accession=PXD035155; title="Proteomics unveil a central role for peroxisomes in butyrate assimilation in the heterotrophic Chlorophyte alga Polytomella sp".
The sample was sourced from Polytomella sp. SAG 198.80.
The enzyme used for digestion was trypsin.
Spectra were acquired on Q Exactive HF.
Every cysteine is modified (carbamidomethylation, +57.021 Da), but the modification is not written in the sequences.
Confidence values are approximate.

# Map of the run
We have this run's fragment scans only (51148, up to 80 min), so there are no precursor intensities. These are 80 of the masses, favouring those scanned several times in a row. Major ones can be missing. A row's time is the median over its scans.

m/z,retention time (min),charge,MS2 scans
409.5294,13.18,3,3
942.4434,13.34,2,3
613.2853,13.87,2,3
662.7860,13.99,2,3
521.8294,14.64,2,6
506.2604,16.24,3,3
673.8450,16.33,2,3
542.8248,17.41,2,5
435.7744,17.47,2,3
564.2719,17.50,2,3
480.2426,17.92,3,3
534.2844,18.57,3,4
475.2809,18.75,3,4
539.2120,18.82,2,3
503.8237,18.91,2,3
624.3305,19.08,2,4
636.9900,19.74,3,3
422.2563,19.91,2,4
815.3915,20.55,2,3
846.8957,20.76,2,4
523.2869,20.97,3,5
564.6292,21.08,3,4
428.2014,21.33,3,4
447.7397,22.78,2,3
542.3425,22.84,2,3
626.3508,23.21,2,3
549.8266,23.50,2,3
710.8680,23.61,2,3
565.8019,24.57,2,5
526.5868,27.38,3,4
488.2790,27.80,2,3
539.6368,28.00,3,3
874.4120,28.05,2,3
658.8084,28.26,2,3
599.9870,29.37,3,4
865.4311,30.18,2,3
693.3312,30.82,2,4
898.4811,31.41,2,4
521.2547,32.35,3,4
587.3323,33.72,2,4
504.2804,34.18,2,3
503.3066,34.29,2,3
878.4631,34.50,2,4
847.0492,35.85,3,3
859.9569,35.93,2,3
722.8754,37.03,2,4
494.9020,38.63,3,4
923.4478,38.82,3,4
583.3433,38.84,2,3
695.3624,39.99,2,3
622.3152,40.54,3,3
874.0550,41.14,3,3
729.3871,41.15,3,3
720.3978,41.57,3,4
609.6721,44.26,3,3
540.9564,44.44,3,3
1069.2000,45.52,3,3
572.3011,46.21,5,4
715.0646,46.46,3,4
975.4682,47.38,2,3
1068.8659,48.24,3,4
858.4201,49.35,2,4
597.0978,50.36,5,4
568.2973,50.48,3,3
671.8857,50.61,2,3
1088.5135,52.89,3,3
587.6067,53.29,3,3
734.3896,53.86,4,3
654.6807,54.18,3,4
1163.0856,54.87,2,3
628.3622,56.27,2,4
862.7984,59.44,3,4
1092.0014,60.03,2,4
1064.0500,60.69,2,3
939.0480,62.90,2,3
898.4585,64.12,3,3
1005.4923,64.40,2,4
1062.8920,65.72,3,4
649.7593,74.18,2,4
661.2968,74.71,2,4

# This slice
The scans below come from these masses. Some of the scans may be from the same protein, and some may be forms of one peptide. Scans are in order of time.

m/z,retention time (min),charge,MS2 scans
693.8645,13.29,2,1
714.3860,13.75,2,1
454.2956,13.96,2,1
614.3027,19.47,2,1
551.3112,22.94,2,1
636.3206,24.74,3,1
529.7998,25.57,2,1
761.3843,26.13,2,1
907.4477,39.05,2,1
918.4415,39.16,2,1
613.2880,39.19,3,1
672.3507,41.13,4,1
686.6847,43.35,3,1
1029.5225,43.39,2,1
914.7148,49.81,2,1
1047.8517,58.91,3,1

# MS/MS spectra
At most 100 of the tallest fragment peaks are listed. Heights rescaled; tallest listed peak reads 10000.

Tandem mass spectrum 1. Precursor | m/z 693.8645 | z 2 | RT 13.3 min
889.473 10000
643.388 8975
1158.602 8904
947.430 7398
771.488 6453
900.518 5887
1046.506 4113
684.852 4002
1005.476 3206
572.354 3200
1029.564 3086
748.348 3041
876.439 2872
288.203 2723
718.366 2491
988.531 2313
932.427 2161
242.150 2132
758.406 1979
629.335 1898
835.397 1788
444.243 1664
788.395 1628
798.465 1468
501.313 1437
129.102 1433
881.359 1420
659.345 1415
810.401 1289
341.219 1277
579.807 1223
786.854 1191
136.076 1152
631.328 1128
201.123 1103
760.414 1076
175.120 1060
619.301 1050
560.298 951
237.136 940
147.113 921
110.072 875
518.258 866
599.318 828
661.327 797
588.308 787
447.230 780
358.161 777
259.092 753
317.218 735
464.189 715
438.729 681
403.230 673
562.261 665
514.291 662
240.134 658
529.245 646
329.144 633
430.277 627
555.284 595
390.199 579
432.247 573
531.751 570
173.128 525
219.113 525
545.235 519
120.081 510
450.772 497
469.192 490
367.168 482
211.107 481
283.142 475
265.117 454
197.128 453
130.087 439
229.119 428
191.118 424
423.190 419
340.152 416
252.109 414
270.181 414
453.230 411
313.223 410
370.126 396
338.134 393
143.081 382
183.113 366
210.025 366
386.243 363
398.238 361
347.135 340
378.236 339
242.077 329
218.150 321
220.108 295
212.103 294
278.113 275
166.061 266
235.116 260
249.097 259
Possible sequences:
#1 EVEEEKAAAALAR | 99%
Source protein: Proteasome subunit alpha type (PPAR00522_LOCUS1195, A0A7S0Y9V0, Polytomella parva)
Fragment ions:
175.120,y1
430.277,y4
501.313,y5
572.354,y6
643.388,y7
771.488,y8
386.243,y8++
900.518,y9
450.772,y9++
1029.564,y10
1158.602,y11
579.807,y11++
629.335,y12++
229.119,b2
358.161,b3
211.107,b2-H2O
340.152,b3-H2O
469.192,b4-H2O
201.123,a2
684.852,parent-H2O++

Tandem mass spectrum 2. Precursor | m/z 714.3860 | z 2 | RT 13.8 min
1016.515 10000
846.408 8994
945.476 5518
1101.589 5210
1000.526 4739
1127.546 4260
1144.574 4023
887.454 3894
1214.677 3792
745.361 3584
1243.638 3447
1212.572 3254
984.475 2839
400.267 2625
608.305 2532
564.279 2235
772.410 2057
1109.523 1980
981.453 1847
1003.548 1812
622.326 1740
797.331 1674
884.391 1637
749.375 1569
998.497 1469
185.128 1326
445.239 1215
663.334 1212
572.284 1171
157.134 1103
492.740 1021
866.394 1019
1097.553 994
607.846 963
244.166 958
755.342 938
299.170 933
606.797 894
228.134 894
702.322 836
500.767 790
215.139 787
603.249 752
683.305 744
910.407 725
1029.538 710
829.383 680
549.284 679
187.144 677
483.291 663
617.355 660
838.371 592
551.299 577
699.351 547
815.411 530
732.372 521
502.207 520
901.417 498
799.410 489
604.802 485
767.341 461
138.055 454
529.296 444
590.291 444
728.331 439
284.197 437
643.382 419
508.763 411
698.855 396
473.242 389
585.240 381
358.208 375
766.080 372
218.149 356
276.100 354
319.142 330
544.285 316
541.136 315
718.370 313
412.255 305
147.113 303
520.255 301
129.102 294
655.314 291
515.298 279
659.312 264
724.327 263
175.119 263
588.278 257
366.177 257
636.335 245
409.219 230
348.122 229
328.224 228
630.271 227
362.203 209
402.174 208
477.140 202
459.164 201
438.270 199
Possible sequences:
#1 AIVQAVTHYSNPK | 99%
Source protein: pyridoxal 5'-phosphate synthase (glutamine hydrolyzing) (PPAR00522_LOCUS1067, A0A7S0UN04, Polytomella parva)
Fragment ions:
147.113,y1
244.166,y2
358.208,y3
445.239,y4
608.305,y5
745.361,y6
846.408,y7
945.476,y8
473.242,y8++
1016.515,y9
508.763,y9++
1144.574,y10
1243.638,y11
622.326,y11++
185.128,b2
284.197,b3
412.255,b4
483.291,b5
129.102,y1-H2O
590.291,y5-H2O
728.331,y6-NH3
829.383,y7-NH3
998.497,y9-H2O
1127.546,y10-NH3
564.279,y10-NH3++
157.134,a2
228.134,internal VQ
299.170,internal VQA
402.174,internal THY
409.219,internal AVTH
502.207,internal HYSN

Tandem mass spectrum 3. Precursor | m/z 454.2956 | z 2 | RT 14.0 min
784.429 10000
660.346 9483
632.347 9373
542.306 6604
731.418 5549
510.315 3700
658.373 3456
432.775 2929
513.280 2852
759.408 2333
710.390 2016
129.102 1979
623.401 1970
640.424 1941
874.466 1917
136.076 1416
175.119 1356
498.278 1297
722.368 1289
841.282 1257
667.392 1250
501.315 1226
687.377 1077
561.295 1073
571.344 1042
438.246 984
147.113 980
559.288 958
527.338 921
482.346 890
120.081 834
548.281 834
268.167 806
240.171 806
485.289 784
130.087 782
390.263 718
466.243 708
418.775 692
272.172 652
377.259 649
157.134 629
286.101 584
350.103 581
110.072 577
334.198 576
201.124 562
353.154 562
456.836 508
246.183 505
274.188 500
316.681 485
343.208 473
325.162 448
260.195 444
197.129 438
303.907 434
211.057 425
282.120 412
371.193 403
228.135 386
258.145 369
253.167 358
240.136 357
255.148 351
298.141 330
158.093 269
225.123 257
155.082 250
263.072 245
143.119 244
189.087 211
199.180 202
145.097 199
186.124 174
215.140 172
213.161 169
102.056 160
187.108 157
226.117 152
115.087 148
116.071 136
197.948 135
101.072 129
Possible sequences: no reliable match

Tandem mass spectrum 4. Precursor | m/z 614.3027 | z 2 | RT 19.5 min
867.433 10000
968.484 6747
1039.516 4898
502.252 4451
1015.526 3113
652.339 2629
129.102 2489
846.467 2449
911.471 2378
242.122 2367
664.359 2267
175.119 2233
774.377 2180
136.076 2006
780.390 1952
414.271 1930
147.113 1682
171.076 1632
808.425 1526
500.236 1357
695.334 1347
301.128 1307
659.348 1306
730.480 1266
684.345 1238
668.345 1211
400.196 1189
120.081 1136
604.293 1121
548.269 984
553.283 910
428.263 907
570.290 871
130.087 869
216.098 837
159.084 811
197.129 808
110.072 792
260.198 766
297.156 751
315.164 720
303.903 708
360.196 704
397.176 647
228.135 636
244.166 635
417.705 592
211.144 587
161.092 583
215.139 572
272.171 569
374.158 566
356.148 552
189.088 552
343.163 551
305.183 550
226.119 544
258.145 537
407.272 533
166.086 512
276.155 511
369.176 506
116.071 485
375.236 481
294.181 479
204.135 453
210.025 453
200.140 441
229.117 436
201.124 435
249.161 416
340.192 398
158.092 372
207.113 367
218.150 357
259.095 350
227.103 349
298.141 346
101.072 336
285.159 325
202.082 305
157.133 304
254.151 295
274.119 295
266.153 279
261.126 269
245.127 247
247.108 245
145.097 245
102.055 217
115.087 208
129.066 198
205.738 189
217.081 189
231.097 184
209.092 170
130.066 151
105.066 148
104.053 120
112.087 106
Possible sequences:
#1 STATSQNMFLK | 99%
Source protein: PFU domain-containing protein (PPAR00522_LOCUS17306, A0A7S0VAT8, Polytomella parva)
Fragment ions:
147.113,y1
260.198,y2
407.272,y3
652.339,y5
867.433,y7
968.484,y8
1039.516,y9
189.088,b2
129.102,y1-H2O
130.087,y1-NH3
171.076,b2-H2O
343.163,b4-H2O
161.092,a2
101.072,imm. Q
104.053,imm. M
120.081,imm. F

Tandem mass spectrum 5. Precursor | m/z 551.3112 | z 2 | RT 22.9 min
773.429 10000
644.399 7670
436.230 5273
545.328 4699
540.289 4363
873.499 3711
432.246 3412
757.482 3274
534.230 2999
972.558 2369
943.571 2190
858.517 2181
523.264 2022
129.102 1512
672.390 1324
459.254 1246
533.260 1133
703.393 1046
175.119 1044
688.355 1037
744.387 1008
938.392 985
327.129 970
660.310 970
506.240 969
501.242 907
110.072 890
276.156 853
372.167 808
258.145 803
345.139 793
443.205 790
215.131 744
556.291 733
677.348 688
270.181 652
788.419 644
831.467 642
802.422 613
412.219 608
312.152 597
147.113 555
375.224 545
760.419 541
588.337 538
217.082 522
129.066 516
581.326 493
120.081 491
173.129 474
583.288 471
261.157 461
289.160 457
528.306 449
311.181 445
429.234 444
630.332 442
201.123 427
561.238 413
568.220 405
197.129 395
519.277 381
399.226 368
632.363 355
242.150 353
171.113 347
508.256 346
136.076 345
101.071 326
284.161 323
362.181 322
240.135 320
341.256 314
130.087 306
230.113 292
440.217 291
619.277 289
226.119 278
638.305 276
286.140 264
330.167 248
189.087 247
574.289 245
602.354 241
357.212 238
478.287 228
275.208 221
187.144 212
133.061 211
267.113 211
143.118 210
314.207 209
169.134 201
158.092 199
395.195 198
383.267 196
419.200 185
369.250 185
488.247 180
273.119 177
Possible sequences:
#1 GADTIVLGVEK | 99%
Source protein: Proteasome subunit alpha type (PPAR00522_LOCUS1195, A0A7S0Y9V0, Polytomella parva)
Fragment ions:
147.113,y1
276.156,y2
375.224,y3
432.246,y4
545.328,y5
644.399,y6
757.482,y7
858.517,y8
129.066,b2
345.139,b4
129.102,y1-H2O
130.087,y1-NH3
258.145,y2-H2O
357.212,y3-H2O
528.306,y5-NH3
327.129,b4-H2O
440.217,b5-H2O
101.071,a2
270.181,internal VLG
286.140,internal GVE
314.207,internal TIV
330.167,internal DTI
369.250,internal VLGV
383.267,internal IVLG
399.226,internal LGVE
429.234,internal DTIV

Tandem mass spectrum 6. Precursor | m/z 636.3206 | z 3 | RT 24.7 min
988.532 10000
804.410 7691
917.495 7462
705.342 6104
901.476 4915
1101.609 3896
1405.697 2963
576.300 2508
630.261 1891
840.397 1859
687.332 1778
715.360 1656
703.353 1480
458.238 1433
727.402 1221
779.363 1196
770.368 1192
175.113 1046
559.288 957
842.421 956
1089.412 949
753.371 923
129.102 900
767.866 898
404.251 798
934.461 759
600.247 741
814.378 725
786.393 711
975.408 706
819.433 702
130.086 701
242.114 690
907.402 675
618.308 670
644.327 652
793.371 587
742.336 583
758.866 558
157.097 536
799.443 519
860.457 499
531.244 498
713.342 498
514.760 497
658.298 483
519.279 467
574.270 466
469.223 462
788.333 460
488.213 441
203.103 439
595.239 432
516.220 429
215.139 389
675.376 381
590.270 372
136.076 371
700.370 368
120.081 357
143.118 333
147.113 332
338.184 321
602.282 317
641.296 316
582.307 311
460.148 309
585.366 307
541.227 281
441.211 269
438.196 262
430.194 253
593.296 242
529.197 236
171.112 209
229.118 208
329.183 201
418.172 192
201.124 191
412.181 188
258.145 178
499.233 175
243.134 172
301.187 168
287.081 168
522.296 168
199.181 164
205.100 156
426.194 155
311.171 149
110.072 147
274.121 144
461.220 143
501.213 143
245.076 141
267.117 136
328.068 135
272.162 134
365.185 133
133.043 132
Possible sequences:
#1 TTGLEGSCLALVEGDKEK | 99%
Source protein: CBM20 domain-containing protein (PPAR00522_LOCUS4913, A0A7S0YC84, Polytomella parva)
Fragment ions:
147.113,y1
404.251,y3
519.279,y4
576.300,y5
705.342,y6
804.410,y7
917.495,y8
988.532,y9
1101.609,y10
1405.697,y13
703.353,y13++
203.103,b2
129.102,y1-H2O
130.086,y1-NH3
258.145,y2-H2O
687.332,y6-H2O
786.393,y7-H2O
758.866,y14-H2O++
242.114,b3-H2O
143.118,internal GL-CO
171.112,internal GL
201.124,internal VE-CO
215.139,internal LE-CO
229.118,internal VE
243.134,internal LE
272.162,internal TGL
274.121,internal CL
418.172,internal GSCL
430.194,internal EGDK
133.043,imm. C(cam)

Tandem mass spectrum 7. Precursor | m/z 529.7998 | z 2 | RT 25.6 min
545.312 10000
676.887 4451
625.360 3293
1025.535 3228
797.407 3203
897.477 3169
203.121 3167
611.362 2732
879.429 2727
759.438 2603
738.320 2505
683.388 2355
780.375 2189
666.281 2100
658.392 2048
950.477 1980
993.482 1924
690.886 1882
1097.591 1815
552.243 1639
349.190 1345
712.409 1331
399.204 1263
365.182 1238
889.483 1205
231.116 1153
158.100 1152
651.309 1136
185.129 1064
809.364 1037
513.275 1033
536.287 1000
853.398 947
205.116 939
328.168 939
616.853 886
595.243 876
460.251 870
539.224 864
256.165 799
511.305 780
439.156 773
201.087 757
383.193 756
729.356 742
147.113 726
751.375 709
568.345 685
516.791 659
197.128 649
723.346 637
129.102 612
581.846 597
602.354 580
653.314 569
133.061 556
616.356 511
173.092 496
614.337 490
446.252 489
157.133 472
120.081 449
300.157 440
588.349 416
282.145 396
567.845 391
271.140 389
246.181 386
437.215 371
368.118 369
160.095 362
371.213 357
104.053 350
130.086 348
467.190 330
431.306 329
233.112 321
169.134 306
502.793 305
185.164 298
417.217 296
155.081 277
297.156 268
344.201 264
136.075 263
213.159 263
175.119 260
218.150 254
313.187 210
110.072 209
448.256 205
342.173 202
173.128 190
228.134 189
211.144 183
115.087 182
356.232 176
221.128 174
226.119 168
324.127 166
Possible sequences:
#1 EAVTIPVMAK | 99%
Source protein: pyridoxal 5'-phosphate synthase (glutamine hydrolyzing) (PPAR00522_LOCUS1067, A0A7S0UN04, Polytomella parva)
Fragment ions:
147.113,y1
218.150,y2
349.190,y3
448.256,y4
545.312,y5
658.392,y6
759.438,y7
201.087,b2
300.157,b3
129.102,y1-H2O
130.086,y1-NH3
371.213,y7-H2O++
282.145,b3-H2O
383.193,b4-H2O
173.092,a2
328.168,internal PVM
399.204,internal PVMA
104.053,imm. M

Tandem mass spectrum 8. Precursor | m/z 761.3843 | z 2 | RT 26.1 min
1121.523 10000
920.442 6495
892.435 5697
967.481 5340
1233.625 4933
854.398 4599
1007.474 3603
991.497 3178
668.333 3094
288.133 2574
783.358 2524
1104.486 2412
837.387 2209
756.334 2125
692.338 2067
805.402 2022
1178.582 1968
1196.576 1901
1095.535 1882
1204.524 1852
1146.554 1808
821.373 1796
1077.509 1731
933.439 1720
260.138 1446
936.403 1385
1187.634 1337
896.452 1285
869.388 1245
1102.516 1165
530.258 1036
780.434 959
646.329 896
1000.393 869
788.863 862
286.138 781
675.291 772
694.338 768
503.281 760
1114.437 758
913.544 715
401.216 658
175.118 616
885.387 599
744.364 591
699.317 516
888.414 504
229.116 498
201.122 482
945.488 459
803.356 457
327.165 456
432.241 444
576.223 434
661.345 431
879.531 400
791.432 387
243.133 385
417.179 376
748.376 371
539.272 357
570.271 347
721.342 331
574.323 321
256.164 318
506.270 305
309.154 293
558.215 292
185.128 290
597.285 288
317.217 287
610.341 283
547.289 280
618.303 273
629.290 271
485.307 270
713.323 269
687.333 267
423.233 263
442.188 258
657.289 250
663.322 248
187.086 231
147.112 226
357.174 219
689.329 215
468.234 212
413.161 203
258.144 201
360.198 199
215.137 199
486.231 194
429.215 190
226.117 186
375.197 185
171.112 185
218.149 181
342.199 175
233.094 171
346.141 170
Possible sequences:
#1 IDPTQLADGTTAYR | 95%
Source protein: Protoporphyrinogen oxidase (PPAR00522_LOCUS206, A0A7S0UIJ5, Polytomella parva)
Fragment ions:
175.118,y1
668.333,y6
783.358,y7
854.398,y8
967.481,y9
1095.535,y10
1196.576,y11
229.116,b2
1077.509,y10-H2O
539.272,y10-H2O++
1178.582,y11-H2O
837.387,b8-NH3
201.122,a2
309.154,internal PTQ-H2O
327.165,internal PTQ
357.174,internal LADG
442.188,internal DPTQ
Probably co-isolated: GDIINSPEFTAEAR [z=2] - b3 286.138, y3 375.197, y8 920.442, y9 1007.474, y10 1121.523

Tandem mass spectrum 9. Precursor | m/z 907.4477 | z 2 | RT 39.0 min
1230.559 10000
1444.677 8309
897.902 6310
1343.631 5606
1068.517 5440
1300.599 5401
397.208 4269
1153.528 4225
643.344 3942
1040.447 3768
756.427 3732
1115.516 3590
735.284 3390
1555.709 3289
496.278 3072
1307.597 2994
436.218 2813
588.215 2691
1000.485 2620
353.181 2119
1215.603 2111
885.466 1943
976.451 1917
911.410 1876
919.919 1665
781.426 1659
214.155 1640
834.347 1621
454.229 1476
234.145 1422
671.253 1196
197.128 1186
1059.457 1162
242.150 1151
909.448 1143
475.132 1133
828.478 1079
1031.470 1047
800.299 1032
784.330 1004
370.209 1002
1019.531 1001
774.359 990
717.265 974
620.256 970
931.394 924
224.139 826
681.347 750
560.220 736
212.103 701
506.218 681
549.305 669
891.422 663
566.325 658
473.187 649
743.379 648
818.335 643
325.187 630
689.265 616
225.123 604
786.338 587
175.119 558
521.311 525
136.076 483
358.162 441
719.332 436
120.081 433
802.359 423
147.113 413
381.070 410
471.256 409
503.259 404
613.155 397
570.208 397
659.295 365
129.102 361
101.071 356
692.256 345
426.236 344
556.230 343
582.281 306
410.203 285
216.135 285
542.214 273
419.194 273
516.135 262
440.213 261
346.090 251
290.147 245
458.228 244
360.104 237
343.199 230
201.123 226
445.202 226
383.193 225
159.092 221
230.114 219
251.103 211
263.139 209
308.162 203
Possible sequences:
#1 QLQTIDDDELFVYSK | 99%
Source protein: pyridoxal 5'-phosphate synthase (glutamine hydrolyzing) (PPAR00522_LOCUS1067, A0A7S0UN04, Polytomella parva)
Fragment ions:
147.113,y1
234.145,y2
397.208,y3
496.278,y4
643.344,y5
756.427,y6
885.466,y7
1000.485,y8
1115.516,y9
1230.559,y10
1343.631,y11
1444.677,y12
242.150,b2
370.209,b3
471.256,b4
129.102,y1-H2O
216.135,y2-H2O
1555.709,y13-NH3
224.139,b2-H2O
225.123,b2-NH3
353.181,b3-NH3
454.229,b4-NH3
566.325,b5-H2O
681.347,b6-H2O
911.410,b8-H2O
1040.447,b9-H2O
1153.528,b10-H2O
1300.599,b11-H2O
101.071,a1
214.155,a2
212.103,internal QT-H2O
230.114,internal QT
251.103,internal YS
263.139,internal VY
325.187,internal LQT-H2O
343.199,internal LQT
346.090,internal DDD
358.162,internal DEL
360.104,internal DDE
473.187,internal DDEL
475.132,internal DDDE
120.081,imm. F
136.076,imm. Y

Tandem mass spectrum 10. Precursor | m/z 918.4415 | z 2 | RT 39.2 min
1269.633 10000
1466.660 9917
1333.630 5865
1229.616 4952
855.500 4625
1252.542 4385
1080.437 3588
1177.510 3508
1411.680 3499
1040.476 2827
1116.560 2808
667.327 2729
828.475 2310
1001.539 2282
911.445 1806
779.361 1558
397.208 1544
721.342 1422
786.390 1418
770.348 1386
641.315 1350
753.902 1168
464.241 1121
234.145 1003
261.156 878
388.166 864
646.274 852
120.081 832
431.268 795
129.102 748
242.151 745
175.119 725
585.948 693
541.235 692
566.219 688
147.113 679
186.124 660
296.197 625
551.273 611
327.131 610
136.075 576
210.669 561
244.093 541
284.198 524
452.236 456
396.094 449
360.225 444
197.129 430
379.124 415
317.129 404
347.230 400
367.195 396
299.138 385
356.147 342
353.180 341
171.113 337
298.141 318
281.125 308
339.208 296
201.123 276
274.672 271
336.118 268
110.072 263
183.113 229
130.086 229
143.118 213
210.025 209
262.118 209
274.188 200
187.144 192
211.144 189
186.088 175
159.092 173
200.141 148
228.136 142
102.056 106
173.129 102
Relative to scan 9, the neutral mass is about 21.99 Da heavier. Recurring here: scan 9's b2, y1, y2 and y3. Shifted by that mass: that scan's y10 to 1252.542, y12 to 1466.660.
Possible sequences:
#1 QLQTIDDDELFVYSK with a sodium ion in place of a proton (+21.982 Da); the site is not settled | 90%
Source protein: pyridoxal 5'-phosphate synthase (glutamine hydrolyzing) (PPAR00522_LOCUS1067, A0A7S0UN04, Polytomella parva)
Fragment ions:
147.113,y1
234.145,y2
397.208,y3
1252.542,y10
1466.660,y12
242.151,b2
721.342,b6
1080.437,b9
129.102,y1-H2O
130.086,y1-NH3
353.180,b3-NH3
360.225,internal LFV
102.056,imm. E
120.081,imm. F
136.075,imm. Y

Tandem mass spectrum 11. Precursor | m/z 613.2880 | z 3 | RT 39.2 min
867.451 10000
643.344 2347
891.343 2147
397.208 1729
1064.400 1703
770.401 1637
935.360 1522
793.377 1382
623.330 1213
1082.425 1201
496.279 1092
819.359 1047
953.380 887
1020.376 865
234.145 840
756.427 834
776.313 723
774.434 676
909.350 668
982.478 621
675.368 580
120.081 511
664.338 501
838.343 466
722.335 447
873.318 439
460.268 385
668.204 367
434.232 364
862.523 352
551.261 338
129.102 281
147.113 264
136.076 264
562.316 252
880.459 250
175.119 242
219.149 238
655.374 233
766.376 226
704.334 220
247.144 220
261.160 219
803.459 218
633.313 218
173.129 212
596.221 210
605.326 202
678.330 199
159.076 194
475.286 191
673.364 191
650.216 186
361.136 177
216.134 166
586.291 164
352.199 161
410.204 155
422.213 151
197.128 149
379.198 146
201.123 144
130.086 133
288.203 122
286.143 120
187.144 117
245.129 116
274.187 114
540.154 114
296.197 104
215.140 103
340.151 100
Against scan 9, the neutral mass is about 23.96 Da heavier. Shared peaks include scan 9's y1, y2, y3, y4, y5 and y6.
Possible sequences:
#1 QLQTIDDDELFVYSK, carrying an aluminium ion in place of three protons (+23.958 Da) at an undetermined site | 90%
Source protein: pyridoxal 5'-phosphate synthase (glutamine hydrolyzing) (PPAR00522_LOCUS1067, A0A7S0UN04, Polytomella parva)
Fragment ions:
147.113,y1
234.145,y2
397.208,y3
496.279,y4
643.344,y5
756.427,y6
838.343,b7
953.380,b8
1082.425,b9
129.102,y1-H2O
130.086,y1-NH3
216.134,y2-H2O
379.198,y3-H2O
867.451,y7-H2O
434.232,y7-H2O++
982.478,y8-H2O
352.199,b3-H2O
935.360,b8-H2O
1064.400,b9-H2O
187.144,internal TI-CO
197.128,internal TI-H2O
215.140,internal TI
219.149,internal FV-CO
247.144,internal FV
261.160,internal LF
410.204,internal FVY
120.081,imm. F
136.076,imm. Y

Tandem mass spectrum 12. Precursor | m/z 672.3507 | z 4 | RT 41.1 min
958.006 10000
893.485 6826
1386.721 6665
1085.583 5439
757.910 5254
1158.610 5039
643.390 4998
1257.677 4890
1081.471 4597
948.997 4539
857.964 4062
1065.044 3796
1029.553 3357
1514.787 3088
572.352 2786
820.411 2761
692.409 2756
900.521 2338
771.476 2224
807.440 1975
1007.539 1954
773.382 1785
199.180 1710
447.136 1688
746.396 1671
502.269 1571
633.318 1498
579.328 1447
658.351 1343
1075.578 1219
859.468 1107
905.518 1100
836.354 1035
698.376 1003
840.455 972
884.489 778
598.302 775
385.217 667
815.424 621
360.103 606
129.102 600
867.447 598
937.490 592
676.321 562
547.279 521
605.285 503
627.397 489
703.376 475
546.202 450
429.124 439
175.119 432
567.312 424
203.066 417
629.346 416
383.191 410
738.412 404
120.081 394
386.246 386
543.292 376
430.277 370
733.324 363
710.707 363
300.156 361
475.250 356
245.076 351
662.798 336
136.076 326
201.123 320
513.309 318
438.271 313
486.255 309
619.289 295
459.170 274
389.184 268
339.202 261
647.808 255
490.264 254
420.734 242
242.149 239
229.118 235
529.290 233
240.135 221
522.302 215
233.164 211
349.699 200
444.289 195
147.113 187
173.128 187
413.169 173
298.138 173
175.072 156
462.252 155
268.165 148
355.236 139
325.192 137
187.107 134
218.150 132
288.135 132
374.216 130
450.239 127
Compared with scan 1, the neutral mass is about 1299.66 Da heavier. Shared peaks include scan 1's y6, y7, y8, y8++, y9, y10, y11 and y12++.
Possible sequences:
#1 ILSDEDVEATVKEVEEEKAAAALAR | 99%
Source protein: Proteasome subunit alpha type (PPAR00522_LOCUS1195, A0A7S0Y9V0, Polytomella parva)
Fragment ions:
175.119,y1
430.277,y4
572.352,y6
643.390,y7
771.476,y8
386.246,y8++
900.521,y9
1029.553,y10
1158.610,y11
1257.677,y12
629.346,y12++
1386.721,y13
1514.787,y14
757.910,y14++
807.440,y15++
857.964,y16++
893.485,y17++
958.006,y18++
1007.539,y19++
1065.044,y20++
884.489,y17-H2O++
948.997,y18-H2O++
820.411,b15-H2O++
199.180,a2
173.128,internal LS-CO
175.072,internal SD-CO
201.123,internal LS
203.066,internal SD
229.118,internal VE
245.076,internal DE
300.156,internal VEA
360.103,internal DED
447.136,internal SDED
459.170,internal DEDV
486.255,internal KEVE

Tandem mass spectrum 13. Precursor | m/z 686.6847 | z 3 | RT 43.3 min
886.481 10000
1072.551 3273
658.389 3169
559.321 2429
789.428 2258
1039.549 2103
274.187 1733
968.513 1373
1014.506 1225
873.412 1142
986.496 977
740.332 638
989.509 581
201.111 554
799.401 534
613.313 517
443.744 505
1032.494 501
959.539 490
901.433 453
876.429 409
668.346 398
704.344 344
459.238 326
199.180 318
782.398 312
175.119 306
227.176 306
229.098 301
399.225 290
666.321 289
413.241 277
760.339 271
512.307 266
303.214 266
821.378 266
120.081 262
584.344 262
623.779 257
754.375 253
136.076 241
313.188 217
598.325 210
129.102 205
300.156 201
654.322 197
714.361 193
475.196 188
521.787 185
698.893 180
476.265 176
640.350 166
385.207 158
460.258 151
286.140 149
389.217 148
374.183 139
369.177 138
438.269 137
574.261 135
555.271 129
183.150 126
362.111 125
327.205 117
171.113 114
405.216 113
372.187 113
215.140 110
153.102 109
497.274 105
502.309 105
Possible sequences:
#1 ILADVSCNLGEPMVGIDVR | 99%
Source protein: pyridoxal 5'-phosphate synthase (glutamine hydrolyzing) (PPAR00522_LOCUS1067, A0A7S0UN04, Polytomella parva)
Fragment ions:
175.119,y1
274.187,y2
389.217,y3
559.321,y5
658.389,y6
789.428,y7
886.481,y8
443.744,y8++
1072.551,y10
227.176,b2
413.241,b4
512.307,b5
873.412,b8
986.496,b9
372.187,y3-NH3
199.180,a2
171.113,internal LG
229.098,internal PM
286.140,internal ADV
300.156,internal LAD
362.111,internal SCN
385.207,internal VGID
399.225,internal LADV
475.196,internal SCNL

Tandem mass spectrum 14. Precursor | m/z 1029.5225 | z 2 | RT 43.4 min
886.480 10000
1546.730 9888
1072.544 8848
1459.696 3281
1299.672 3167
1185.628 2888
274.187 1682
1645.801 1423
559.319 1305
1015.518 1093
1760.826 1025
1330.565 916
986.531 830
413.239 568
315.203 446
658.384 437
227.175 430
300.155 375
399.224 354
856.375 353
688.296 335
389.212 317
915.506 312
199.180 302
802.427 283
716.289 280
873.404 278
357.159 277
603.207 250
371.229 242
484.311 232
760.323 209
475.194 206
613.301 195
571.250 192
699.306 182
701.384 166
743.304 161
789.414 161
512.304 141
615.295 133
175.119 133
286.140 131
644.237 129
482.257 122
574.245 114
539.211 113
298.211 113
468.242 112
The same neutral mass as scan 13, at another charge and at about the same time. Shared peaks include scan 13's b8, y1, y2, y3, y5, y6, y8 and y10.
Possible sequences:
#1 ILADVSCNLGEPMVGIDVR | 99%
Source protein: pyridoxal 5'-phosphate synthase (glutamine hydrolyzing) (PPAR00522_LOCUS1067, A0A7S0UN04, Polytomella parva)
Fragment ions:
175.119,y1
274.187,y2
389.212,y3
559.319,y5
658.384,y6
886.480,y8
1015.518,y9
1072.544,y10
1185.628,y11
1299.672,y12
1459.696,y13
1546.730,y14
1645.801,y15
1760.826,y16
227.175,b2
298.211,b3
413.239,b4
512.304,b5
873.404,b8
199.180,a2
484.311,a5
286.140,internal ADV
300.155,internal LAD
399.224,internal LADV
475.194,internal SCNL
613.301,internal PMVGID

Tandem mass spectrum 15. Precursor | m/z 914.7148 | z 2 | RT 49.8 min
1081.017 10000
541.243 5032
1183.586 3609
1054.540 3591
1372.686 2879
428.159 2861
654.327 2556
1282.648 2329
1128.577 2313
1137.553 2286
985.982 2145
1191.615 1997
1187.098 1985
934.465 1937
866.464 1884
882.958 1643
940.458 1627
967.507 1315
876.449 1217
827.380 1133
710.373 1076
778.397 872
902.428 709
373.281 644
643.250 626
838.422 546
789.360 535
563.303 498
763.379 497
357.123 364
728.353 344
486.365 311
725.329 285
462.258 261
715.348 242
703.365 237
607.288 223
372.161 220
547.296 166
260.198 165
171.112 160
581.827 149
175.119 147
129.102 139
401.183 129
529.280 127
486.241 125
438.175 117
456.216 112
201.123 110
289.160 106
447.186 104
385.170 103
Possible sequences: no confident match

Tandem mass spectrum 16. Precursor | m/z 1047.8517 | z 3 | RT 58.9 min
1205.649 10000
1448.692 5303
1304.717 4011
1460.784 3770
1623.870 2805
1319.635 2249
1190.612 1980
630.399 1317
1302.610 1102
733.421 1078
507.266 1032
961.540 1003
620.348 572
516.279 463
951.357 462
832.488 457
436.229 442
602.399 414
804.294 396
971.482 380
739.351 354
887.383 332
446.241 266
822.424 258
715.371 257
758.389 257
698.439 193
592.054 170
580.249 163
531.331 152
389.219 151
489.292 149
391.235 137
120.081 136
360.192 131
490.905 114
Possible sequences:
#1 KIAAFVPM(+15.99)DGCLNFIEENDEVLIAGFGR | 90%
Source protein: 40S ribosomal protein S23 (PPAR00522_LOCUS13621, A0A7S0V388, Polytomella parva)
Fragment ions:
436.229,y4
507.266,y5
620.348,y6
832.488,y8
961.540,y9
1190.612,y11
1448.692,y13
531.331,b5
630.399,b6
1319.635,b12
1302.610,b12-NH3
602.399,a6
389.219,internal AAFV
120.081,imm. F

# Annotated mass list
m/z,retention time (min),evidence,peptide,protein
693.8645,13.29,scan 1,EVEEEKAAAALAR,Proteasome subunit alpha type (A0A7S0Y9V0)
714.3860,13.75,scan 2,AIVQAVTHYSNPK,pyridoxal 5'-phosphate synthase (glutamine hydrolyzing) (A0A7S0UN04)
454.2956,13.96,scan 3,not assigned,-
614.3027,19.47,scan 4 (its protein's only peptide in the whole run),STATSQNMFLK,PFU domain-containing protein (A0A7S0VAT8) (rests on one peptide)
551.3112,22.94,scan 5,GADTIVLGVEK,Proteasome subunit alpha type (A0A7S0Y9V0)
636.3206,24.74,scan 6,TTGLEGSCLALVEGDKEK,CBM20 domain-containing protein (A0A7S0YC84)
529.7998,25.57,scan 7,EAVTIPVMAK,pyridoxal 5'-phosphate synthase (glutamine hydrolyzing) (A0A7S0UN04)
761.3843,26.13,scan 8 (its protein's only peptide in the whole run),IDPTQLADGTTAYR,Protoporphyrinogen oxidase (A0A7S0UIJ5) (rests on one peptide)
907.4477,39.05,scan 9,QLQTIDDDELFVYSK,pyridoxal 5'-phosphate synthase (glutamine hydrolyzing) (A0A7S0UN04)
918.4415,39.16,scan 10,QLQTIDDDELFVYSK with a sodium ion in place of a proton (+21.982 Da) (unlocalised),pyridoxal 5'-phosphate synthase (glutamine hydrolyzing) (A0A7S0UN04)
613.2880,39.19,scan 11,"QLQTIDDDELFVYSK plus an aluminium ion in place of three protons (+23.958 Da), site not determined",pyridoxal 5'-phosphate synthase (glutamine hydrolyzing) (A0A7S0UN04)
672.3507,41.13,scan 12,ILSDEDVEATVKEVEEEKAAAALAR,Proteasome subunit alpha type (A0A7S0Y9V0)
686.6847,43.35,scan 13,ILADVSCNLGEPMVGIDVR,pyridoxal 5'-phosphate synthase (glutamine hydrolyzing) (A0A7S0UN04)
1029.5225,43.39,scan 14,ILADVSCNLGEPMVGIDVR,pyridoxal 5'-phosphate synthase (glutamine hydrolyzing) (A0A7S0UN04)
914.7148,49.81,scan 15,not assigned,-
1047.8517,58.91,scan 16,KIAAFVPM(+15.99)DGCLNFIEENDEVLIAGFGR,40S ribosomal protein S23 (A0A7S0V388)

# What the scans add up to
- Scans 1, 5 and 12: 3 peptides of Proteasome subunit alpha type (PPAR00522_LOCUS1195, A0A7S0Y9V0, Polytomella parva). These scans cover residues 39-49 and 217-241 of its 249 residues.
- Scans 2, 7, 9, 10, 11, 13 and 14: 4 peptides of pyridoxal 5'-phosphate synthase (glutamine hydrolyzing) (PPAR00522_LOCUS1067, A0A7S0UN04, Polytomella parva). These scans cover residues 75-84, 176-190 and 253-284 of its 296 residues.